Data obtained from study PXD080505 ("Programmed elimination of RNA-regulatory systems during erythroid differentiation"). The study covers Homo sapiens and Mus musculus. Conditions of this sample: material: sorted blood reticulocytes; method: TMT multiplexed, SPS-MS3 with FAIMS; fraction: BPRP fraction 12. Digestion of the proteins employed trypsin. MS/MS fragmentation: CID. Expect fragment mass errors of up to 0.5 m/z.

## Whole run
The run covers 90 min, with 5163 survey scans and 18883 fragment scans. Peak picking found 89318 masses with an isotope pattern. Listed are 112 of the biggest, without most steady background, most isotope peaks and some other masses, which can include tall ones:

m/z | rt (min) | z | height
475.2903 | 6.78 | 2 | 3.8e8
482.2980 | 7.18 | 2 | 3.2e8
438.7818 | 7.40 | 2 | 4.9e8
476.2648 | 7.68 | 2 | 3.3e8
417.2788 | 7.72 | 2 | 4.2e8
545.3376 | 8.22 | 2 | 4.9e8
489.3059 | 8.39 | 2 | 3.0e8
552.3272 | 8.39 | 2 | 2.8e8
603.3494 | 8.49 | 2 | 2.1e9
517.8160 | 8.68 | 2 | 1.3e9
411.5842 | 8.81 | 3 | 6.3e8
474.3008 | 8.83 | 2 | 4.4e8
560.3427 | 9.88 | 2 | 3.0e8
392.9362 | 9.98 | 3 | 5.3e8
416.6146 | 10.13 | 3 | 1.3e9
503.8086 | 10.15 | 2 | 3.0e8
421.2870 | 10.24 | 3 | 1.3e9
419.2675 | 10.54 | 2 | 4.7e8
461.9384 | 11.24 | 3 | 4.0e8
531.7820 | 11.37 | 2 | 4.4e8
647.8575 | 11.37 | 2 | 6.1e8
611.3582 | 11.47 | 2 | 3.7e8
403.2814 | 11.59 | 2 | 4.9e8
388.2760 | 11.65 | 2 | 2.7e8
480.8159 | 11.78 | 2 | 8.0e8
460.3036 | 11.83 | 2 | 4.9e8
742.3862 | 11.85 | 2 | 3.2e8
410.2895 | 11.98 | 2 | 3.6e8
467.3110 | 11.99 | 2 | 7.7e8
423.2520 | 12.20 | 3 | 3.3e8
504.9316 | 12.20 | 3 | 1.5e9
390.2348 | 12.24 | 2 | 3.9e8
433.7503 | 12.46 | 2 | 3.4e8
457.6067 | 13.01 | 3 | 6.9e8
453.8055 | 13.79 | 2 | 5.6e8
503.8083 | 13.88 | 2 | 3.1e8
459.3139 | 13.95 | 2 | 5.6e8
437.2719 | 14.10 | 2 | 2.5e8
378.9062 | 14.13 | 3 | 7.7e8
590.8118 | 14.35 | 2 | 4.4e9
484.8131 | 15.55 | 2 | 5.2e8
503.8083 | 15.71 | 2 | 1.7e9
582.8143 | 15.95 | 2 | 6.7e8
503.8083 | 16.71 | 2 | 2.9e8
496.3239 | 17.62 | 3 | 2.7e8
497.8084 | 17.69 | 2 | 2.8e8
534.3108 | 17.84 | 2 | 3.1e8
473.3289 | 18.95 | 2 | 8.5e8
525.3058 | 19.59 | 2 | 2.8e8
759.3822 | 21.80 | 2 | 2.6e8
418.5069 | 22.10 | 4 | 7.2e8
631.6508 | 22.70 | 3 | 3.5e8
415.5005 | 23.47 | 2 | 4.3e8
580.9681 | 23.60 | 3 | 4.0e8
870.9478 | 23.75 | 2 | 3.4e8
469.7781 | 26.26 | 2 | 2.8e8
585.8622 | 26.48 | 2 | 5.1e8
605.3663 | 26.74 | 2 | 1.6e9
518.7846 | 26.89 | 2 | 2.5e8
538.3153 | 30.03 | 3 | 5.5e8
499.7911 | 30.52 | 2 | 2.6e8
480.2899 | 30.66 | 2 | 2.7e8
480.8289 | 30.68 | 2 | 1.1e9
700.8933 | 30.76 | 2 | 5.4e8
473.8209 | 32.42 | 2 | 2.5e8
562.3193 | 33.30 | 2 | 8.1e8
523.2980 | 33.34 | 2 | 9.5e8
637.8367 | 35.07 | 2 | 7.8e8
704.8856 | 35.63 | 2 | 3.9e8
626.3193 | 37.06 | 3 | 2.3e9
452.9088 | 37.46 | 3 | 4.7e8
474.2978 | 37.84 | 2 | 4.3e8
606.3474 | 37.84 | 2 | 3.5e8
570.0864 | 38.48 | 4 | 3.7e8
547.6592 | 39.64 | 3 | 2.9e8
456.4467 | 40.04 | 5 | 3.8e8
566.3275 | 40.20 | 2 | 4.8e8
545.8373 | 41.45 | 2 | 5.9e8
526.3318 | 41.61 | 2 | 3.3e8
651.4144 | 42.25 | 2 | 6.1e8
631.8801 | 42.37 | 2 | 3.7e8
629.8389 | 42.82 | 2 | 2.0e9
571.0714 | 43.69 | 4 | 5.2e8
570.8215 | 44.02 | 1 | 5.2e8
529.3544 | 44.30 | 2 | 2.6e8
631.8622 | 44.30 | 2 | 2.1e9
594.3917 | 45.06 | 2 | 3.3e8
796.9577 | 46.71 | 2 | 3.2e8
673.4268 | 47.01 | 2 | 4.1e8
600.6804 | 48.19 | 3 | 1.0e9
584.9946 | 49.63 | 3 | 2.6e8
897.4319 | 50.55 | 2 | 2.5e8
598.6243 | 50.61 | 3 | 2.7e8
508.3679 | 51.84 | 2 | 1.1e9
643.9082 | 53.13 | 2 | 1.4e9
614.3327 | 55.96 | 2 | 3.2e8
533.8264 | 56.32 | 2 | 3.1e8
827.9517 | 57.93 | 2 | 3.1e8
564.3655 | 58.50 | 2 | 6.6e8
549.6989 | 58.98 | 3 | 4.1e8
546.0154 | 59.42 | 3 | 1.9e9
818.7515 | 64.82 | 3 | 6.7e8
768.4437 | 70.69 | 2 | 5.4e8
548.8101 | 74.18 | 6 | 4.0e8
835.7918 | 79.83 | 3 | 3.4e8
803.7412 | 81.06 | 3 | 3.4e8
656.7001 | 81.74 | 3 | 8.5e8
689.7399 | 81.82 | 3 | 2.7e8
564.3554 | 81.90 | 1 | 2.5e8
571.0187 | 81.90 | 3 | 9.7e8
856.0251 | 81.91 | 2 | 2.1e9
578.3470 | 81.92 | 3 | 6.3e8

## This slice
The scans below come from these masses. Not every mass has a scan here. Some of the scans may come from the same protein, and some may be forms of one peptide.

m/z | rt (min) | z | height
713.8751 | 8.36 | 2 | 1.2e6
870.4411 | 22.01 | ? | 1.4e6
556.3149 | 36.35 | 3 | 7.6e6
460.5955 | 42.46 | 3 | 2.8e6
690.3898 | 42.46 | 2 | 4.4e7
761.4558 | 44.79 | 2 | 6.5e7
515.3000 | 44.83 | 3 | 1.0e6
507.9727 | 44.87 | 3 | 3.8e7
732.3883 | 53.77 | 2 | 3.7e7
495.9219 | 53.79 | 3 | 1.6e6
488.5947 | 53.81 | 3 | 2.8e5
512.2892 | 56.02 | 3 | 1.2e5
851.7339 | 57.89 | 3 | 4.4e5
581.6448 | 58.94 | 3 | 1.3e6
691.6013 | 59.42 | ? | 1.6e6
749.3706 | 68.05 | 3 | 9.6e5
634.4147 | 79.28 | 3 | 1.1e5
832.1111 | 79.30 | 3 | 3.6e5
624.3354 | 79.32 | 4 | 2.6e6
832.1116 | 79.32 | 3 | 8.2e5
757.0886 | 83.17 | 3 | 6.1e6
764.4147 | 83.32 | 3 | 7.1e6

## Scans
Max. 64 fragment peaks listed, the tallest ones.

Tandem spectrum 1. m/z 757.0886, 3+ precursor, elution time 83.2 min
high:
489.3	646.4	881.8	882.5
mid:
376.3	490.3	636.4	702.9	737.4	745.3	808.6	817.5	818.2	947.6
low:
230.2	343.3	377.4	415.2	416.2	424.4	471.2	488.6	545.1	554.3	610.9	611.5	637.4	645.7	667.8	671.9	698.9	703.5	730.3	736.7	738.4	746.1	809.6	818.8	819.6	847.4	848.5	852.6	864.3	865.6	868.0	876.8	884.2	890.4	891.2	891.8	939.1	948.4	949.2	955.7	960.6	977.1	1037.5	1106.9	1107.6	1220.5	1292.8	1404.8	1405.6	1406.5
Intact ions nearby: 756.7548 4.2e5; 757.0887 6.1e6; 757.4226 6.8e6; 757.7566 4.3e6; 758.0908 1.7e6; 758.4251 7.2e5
Matches:
* (+229.16)-LYGDDALENALQTFIK(+229.16): 0.99
From: Exportin-7 (Xpo7, Q9EPK7)
Ion assignments: b1 343.3 | y1 376.3 | y1 13C 377.4 | y2 489.3 | y2 13C 490.3 | b9++ 610.9 | y3 636.4 | b10++ 646.4 | b11++ 702.9 | y10++ 703.5 | y4 737.4 | y4 13C 738.4 | b13-H2O++ 808.6 | b13++ 817.5 | y5-NH3 848.5 | y5 865.6 | y14++ 882.5 | b14++ 891.2 | b15++ 947.6 | y6-H2O 960.6 | b9 1220.5 | y9 1292.8 | b11 1404.8 | b11 13C 1405.6

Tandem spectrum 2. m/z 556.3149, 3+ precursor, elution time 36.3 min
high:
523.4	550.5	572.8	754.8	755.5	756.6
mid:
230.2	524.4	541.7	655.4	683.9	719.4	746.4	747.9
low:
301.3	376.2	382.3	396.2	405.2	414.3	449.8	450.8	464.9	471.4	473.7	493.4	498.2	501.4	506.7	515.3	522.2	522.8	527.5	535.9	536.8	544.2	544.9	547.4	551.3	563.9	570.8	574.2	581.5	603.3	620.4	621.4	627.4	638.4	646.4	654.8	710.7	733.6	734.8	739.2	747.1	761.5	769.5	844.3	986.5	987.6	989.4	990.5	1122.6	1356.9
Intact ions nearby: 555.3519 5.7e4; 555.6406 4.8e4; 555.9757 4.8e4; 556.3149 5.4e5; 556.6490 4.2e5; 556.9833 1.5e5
Matches: unidentified

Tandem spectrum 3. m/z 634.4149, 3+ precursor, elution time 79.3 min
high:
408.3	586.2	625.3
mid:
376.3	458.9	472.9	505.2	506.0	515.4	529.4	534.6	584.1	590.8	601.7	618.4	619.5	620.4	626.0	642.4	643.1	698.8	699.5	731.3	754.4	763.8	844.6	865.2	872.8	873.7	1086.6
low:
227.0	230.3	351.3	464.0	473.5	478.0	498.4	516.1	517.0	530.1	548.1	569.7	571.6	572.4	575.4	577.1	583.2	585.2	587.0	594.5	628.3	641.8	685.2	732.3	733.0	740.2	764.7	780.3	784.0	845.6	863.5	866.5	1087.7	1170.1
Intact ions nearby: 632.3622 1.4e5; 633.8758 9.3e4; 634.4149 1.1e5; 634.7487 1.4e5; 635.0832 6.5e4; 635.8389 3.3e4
Matches:
* (+229.16)-LK(+229.16)DEIILIEK(+229.16): 0.50
* (+229.16)-LK(+229.16)DEILLIEK(+229.16): 0.50
Leucine and isoleucine cannot be told apart here.
From: Sorting nexin-25 (Snx25, Q3ZT31)
Ion assignments (first sequence): y1 376.3 | b3++ 408.3 | b4++ 472.9 | y2 505.2 | b5++ 529.4 | b6++ 586.2 | y8++ 601.7 | y3 618.4 | y3 13C 619.5 | b7++ 642.4 | b8++ 698.8 | y4 731.3 | y4 13C 732.3 | b9-H2O++ 754.4 | b9++ 763.8 | y9++ 780.3 | y5 844.6 | y5 13C 845.6 | y7 1086.6 | y7 13C 1087.7

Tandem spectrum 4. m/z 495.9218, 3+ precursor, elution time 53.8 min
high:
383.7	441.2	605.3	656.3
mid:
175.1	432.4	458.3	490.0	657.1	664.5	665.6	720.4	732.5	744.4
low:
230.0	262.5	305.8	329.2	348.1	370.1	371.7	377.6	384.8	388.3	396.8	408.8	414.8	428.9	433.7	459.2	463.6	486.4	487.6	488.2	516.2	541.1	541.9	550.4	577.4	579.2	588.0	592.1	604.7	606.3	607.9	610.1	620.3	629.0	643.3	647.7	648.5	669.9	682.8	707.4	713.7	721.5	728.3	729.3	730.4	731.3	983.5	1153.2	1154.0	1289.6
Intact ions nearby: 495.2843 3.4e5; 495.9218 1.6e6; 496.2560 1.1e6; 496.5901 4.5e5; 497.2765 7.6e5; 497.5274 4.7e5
Matches: none found

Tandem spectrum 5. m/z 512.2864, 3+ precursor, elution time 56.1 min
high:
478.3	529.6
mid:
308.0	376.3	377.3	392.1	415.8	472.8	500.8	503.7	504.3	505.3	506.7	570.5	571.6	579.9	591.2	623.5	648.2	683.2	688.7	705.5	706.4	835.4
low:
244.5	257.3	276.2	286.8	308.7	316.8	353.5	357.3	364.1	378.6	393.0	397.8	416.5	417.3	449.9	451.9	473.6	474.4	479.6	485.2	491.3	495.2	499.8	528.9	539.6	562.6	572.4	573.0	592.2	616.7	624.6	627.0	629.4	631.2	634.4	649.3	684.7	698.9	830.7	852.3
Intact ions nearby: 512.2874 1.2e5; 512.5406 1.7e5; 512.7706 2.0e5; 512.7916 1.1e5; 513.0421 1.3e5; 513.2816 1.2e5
Matches:
* (+229.16)-VLQLM(+15.99)NLTDSR: 0.98
From: Exportin-7 (Xpo7, Q9EPK7)
Ion assignments: y3 377.3 | b5++ 415.8 | b6++ 472.8 | y4 478.3 | precursor-H2O+++ 506.7 | b7++ 529.6 | b3 570.5 | b8++ 579.9 | y6 705.5 | b5 830.7

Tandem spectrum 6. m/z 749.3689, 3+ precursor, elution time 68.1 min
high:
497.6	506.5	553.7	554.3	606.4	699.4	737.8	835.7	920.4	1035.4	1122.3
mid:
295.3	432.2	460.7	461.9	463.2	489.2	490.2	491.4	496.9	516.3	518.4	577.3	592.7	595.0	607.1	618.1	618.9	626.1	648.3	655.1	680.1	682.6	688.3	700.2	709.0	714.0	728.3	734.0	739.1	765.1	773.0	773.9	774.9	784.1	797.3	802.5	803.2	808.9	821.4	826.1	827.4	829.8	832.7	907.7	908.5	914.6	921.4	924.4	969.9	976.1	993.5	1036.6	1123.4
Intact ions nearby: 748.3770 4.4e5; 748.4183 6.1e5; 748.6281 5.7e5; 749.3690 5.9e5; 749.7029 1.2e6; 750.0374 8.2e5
Matches:
* (+229.16)-ILENPQSLSDPNNYHEF: 0.99
From: Exportin-7 (Xpo7, Q9EPK7)
Ion assignments: y3 432.2 | y7++ 460.7 | y8++ 518.4 | b9++ 606.4 | y10++ 618.1 | b4 699.4 | y7 920.4 | y7 13C 921.4 | b6 924.4 | b7-H2O 993.5 | y8 1035.4 | y9 1122.3 | y9 13C 1123.4

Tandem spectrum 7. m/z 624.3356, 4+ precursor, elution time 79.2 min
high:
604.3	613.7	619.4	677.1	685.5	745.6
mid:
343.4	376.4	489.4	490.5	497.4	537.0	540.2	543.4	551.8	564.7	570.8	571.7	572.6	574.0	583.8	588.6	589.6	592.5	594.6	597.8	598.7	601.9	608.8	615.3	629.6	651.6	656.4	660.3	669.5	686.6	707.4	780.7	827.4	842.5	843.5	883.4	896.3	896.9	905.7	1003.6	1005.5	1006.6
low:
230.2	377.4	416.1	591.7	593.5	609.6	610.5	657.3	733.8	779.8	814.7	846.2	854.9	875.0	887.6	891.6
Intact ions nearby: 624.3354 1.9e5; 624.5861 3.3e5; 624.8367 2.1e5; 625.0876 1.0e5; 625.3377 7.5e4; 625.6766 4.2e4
Matches:
* (+229.16)-AIELWYHDPAC(+57.02)TTPVLK(+229.16) and a sodium ion in place of a proton (+21.982 Da), position not fixed by the fragments: 0.90
From: Exportin-7 (Xpo7, Q9EPK7)
Ion assignments: y4++ 343.4 | y1 376.4 | y1 13C 377.4 | y2 489.4 | y2 13C 490.5 | y11+++ 497.4 | b3 543.4 | y12+++ 551.8 | y3 588.6 | y3 13C 589.6 | y13+++ 613.7 | b4 656.4 | b4 13C 657.3 | y10++ 677.1 | y4 685.5 | y4 13C 686.6 | y11++ 745.6 | b5 842.5 | b5 13C 843.5 | b12-H2O++ 846.2 | b12++ 854.9 | y6 887.6 | b13++ 905.7 | b15++ 1003.6

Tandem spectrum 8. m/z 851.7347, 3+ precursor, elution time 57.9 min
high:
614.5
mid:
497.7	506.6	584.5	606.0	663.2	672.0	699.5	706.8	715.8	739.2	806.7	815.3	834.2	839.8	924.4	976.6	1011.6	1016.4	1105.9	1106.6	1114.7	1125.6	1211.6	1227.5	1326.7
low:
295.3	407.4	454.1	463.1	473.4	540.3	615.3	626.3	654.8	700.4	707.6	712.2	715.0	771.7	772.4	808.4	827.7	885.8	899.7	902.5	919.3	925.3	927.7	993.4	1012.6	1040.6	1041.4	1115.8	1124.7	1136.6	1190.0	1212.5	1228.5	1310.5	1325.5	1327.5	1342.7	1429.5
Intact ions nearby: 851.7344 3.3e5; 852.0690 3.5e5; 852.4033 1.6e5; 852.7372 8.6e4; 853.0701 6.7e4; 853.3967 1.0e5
Against scan 6, the neutral mass is about 307.10 Da heavier. Shared peaks include scan 6's b4. Moved by the same mass, divided by the ion's charge: scan 6's y3 to 739.2 (y5 here), y7 to 1227.5 (y9 here), y7++ to 614.5 (y9++ here), y8++ to 672.0 (y10++ here), y9 to 1429.5 (y11 here).
Matches:
* (+229.16)-ILENPQSLSDPNNYHEFC(+47.98)R: 0.85
From: Exportin-7 (Xpo7, Q9EPK7)
Ion assignments: y9++ 614.5 | b10-H2O++ 654.8 | y10++ 672.0 | b4 699.5 | b4 13C 700.4 | y11++ 715.8 | y5 739.2 | y12++ 771.7 | y13++ 815.3 | y6 902.5 | y15++ 927.7 | b7 1011.6 | b7 13C 1012.6 | y7 1016.4 | y17-H2O++ 1040.6 | b16++ or y17-NH3++ 1041.4 | b17++ 1114.7 | b8 1124.7 | b18++ 1190.0 | b9 1211.6 | b9 13C 1212.5 | y9 1227.5 | y9 13C 1228.5 | y10-NH3 1325.5 | b10 1326.7 | b10 13C 1327.5 | y11 1429.5

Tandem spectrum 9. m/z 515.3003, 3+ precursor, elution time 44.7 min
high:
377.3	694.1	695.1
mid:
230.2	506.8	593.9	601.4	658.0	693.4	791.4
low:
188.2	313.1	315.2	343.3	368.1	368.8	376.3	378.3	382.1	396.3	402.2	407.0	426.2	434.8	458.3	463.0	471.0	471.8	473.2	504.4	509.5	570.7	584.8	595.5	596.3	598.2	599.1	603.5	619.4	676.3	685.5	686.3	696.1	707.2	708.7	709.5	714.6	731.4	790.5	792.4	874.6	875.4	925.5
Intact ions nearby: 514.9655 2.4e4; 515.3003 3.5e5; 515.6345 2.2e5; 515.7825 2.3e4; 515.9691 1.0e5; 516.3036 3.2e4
Matches:
* (+229.16)-IYIGDQVQK(+229.16) plus a sodium ion in place of a proton (+21.982 Da), site not determined: 0.40
From: Exportin-7 (Xpo7, Q9EPK7), if the peptide is right
Ion assignments: a1 315.2 | b1 343.3 | y1 376.3 | y5++ 434.8 | precursor-H2O+++ 509.5 | y8++ or b3-H2O 601.4 | y3 603.5 | b3 619.4 | y4 731.4

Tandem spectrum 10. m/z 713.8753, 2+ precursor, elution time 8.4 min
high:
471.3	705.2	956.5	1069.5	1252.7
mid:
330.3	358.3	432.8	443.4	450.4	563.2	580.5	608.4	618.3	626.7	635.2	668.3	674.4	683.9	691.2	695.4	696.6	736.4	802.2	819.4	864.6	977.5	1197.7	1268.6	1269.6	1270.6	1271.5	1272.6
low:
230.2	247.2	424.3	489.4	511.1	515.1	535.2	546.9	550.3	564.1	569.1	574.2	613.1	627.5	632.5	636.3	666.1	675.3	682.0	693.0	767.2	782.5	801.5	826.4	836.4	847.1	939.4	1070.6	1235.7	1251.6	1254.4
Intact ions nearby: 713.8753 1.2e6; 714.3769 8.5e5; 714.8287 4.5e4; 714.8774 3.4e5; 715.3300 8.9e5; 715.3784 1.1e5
Matches:
* (+229.16)-QIHQQLC(+57.02)DR: 0.99
From: Tubulin-specific chaperone D (Tbcd, Q8BYA0)
Ion assignments: a1 330.3 | b1 358.3 | b5++ 432.8 | a2 443.4 | y3 450.4 | b2 471.3 | y8++ 535.2 | y4 563.2 | y4 13C 564.1 | a3 580.5 | b3 608.4 | y5 691.2 | precursor-H2O++ 705.2 | b4 736.4 | y6-H2O 801.5 | y6 819.4 | b5 864.6 | y7-NH3 939.4 | y7 956.5 | b6 977.5 | y8 1069.5 | y8 13C 1070.6 | b8-NH3 1235.7 | b8 1252.7

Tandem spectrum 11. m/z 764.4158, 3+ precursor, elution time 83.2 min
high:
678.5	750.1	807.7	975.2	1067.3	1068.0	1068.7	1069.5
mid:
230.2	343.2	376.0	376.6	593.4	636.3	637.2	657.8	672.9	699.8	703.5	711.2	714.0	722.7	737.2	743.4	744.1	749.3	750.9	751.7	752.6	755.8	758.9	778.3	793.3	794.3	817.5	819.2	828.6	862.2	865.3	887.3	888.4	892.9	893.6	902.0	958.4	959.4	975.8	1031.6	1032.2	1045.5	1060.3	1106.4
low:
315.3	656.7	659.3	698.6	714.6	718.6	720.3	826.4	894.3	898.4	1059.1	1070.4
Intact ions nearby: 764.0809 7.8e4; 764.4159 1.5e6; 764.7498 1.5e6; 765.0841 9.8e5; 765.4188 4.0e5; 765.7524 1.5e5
Matches: not identified

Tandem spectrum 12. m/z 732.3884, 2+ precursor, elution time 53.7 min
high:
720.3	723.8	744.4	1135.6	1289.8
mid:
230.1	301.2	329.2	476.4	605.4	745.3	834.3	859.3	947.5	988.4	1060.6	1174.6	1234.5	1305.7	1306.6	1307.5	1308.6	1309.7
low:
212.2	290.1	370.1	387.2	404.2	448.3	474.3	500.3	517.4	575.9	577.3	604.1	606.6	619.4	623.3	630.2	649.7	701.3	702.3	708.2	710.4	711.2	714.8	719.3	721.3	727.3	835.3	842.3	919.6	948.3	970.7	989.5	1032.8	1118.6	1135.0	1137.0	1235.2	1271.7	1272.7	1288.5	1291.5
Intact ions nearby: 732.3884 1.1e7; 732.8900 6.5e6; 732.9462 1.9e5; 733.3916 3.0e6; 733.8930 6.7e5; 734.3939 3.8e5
Matches:
* (+229.16)-VFEDNLLNDR: 0.99
From: Tubulin-specific chaperone D (Tbcd, Q8BYA0)
Ion assignments: y2 290.1 | a1 301.2 | b1 329.2 | y3-NH3 387.2 | y3 404.2 | a2 448.3 | b2 476.4 | y4 517.4 | a3 577.3 | b3 605.4 | b3 13C 606.6 | y5 630.2 | b4 720.3 | b4 13C 721.3 | precursor-H2O++ 723.8 | y6-NH3 727.3 | y6 744.4 | y6 13C 745.3 | b5 834.3 | b5 13C 835.3 | y7 859.3 | b6 947.5 | b6 13C 948.3 | y8 988.4 | y8 13C 989.5 | b7 1060.6 | y9-NH3 1118.6 | y9 1135.6 | b8 1174.6 | b9-H2O 1271.7 | b9-NH3 1272.7 | b9 1289.8

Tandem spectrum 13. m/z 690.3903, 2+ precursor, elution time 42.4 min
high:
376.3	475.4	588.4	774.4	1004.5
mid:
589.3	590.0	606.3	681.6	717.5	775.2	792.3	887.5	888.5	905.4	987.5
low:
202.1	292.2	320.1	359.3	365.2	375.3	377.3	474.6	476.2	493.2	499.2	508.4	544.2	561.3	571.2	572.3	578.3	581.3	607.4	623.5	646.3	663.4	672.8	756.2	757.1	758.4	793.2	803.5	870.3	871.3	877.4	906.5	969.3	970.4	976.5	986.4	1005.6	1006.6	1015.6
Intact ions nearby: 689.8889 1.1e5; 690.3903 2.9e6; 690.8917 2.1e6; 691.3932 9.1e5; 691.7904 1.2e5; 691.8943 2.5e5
Matches:
* SNYQLGELVK(+229.16): 0.99
From: Exportin-7 (Xpo7, Q9EPK7)
Ion assignments: y1-NH3 359.3 | b3 365.2 | y1 376.3 | y1 13C 377.3 | y2 475.4 | b4 493.2 | y7++ 508.4 | a5 578.3 | y3 588.4 | y3 13C 589.3 | y8++ 590.0 | b5 606.3 | b5 13C 607.4 | b6-NH3 646.3 | b6 663.4 | precursor-H2O++ 681.6 | y4 717.5 | y5 774.4 | y5 13C 775.2 | b7 792.3 | b7 13C 793.2 | y6 887.5 | y6 13C 888.5 | b8 905.4 | b8 13C 906.5 | b9-H2O 986.4 | b9-NH3 987.5 | b9 1004.5 | b9 13C 1005.6 | y7 1015.6

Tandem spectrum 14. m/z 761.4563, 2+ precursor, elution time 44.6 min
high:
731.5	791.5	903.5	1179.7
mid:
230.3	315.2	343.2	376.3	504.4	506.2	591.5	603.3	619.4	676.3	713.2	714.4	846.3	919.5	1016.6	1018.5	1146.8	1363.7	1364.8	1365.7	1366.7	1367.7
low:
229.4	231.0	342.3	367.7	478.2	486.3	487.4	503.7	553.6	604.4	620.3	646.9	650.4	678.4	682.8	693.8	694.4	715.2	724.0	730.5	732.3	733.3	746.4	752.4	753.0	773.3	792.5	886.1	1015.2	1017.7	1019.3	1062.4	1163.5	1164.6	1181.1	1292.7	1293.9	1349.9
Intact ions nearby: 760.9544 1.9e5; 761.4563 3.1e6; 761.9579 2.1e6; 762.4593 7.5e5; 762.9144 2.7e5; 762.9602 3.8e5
Matches:
* (+229.16)-IYIGDQVQK(+229.16): 0.99
From: Exportin-7 (Xpo7, Q9EPK7)
Ion assignments: a1 315.2 | b1 343.2 | y1 376.3 | a2 478.2 | y2-H2O 486.3 | y2-NH3 487.4 | y2 504.4 | b2 506.2 | a3 591.5 | y3 603.3 | y3 13C 604.4 | b3 619.4 | b3 13C 620.3 | b4 676.3 | y4-NH3 714.4 | y4-NH3 13C 715.2 | y4 731.5 | y4 13C 732.3 | precursor-H2O++ 752.4 | b5-H2O 773.3 | b5 791.5 | b5 13C 792.5 | y5 846.3 | y6 903.5 | b6 919.5 | y7 1016.6 | y7 13C 1017.7 | b7 1018.5 | b7 13C 1019.3 | b8 1146.8 | y8 1179.7

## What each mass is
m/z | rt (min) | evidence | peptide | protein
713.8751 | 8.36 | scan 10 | (+229.16)-QIHQQLC(+57.02)DR | Tbcd
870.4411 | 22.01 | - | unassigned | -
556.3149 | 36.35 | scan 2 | unassigned | -
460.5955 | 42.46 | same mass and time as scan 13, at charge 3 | SNYQLGELVK(+229.16) | Xpo7
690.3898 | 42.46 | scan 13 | SNYQLGELVK(+229.16) | Xpo7
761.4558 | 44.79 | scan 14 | (+229.16)-IYIGDQVQK(+229.16) | Xpo7
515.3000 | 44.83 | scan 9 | (+229.16)-IYIGDQVQK(+229.16) with a sodium ion in place of a proton (+21.982 Da) (unlocalised) (only a guess) | Xpo7, if the peptide is right
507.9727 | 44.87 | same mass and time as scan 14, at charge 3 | (+229.16)-IYIGDQVQK(+229.16) | Xpo7
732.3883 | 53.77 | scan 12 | (+229.16)-VFEDNLLNDR | Tbcd
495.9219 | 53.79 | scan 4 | unassigned | -
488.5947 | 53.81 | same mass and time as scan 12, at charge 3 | (+229.16)-VFEDNLLNDR | Tbcd
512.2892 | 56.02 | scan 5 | (+229.16)-VLQLM(+15.99)NLTDSR | Xpo7
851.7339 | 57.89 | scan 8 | (+229.16)-ILENPQSLSDPNNYHEFC(+47.98)R | Xpo7
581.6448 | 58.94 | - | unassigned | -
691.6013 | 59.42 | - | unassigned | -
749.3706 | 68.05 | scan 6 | (+229.16)-ILENPQSLSDPNNYHEF | Xpo7
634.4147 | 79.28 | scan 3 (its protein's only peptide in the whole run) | (+229.16)-LK(+229.16)DEIILIEK(+229.16) (I or L uncertain) | Snx25 (rests on one peptide)
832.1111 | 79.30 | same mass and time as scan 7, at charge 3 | (+229.16)-AIELWYHDPAC(+57.02)TTPVLK(+229.16), carrying a sodium ion in place of a proton (+21.982 Da) at an undetermined site | Xpo7
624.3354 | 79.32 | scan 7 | (+229.16)-AIELWYHDPAC(+57.02)TTPVLK(+229.16) + a sodium ion in place of a proton (+21.982 Da) (site open) | Xpo7
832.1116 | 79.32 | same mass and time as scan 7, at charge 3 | (+229.16)-AIELWYHDPAC(+57.02)TTPVLK(+229.16), carrying a sodium ion in place of a proton (+21.982 Da) at an undetermined site | Xpo7
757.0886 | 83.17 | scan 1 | (+229.16)-LYGDDALENALQTFIK(+229.16) | Xpo7
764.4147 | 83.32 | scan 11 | unassigned | -

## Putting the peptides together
- Scans 1, 5, 6, 7, 8, 13 and 14: 7 peptides of Exportin-7 (Xpo7, Q9EPK7). These scans cover residues 314-332, 339-348, 527-537, 560-568, 757-773 and 855-870 of its 1087 residues. Scan 9 may belong here too.
- Scans 10 and 12: 2 peptides of Tubulin-specific chaperone D (Tbcd, Q8BYA0). These scans cover residues 659-667 and 1032-1041 of its 1196 residues.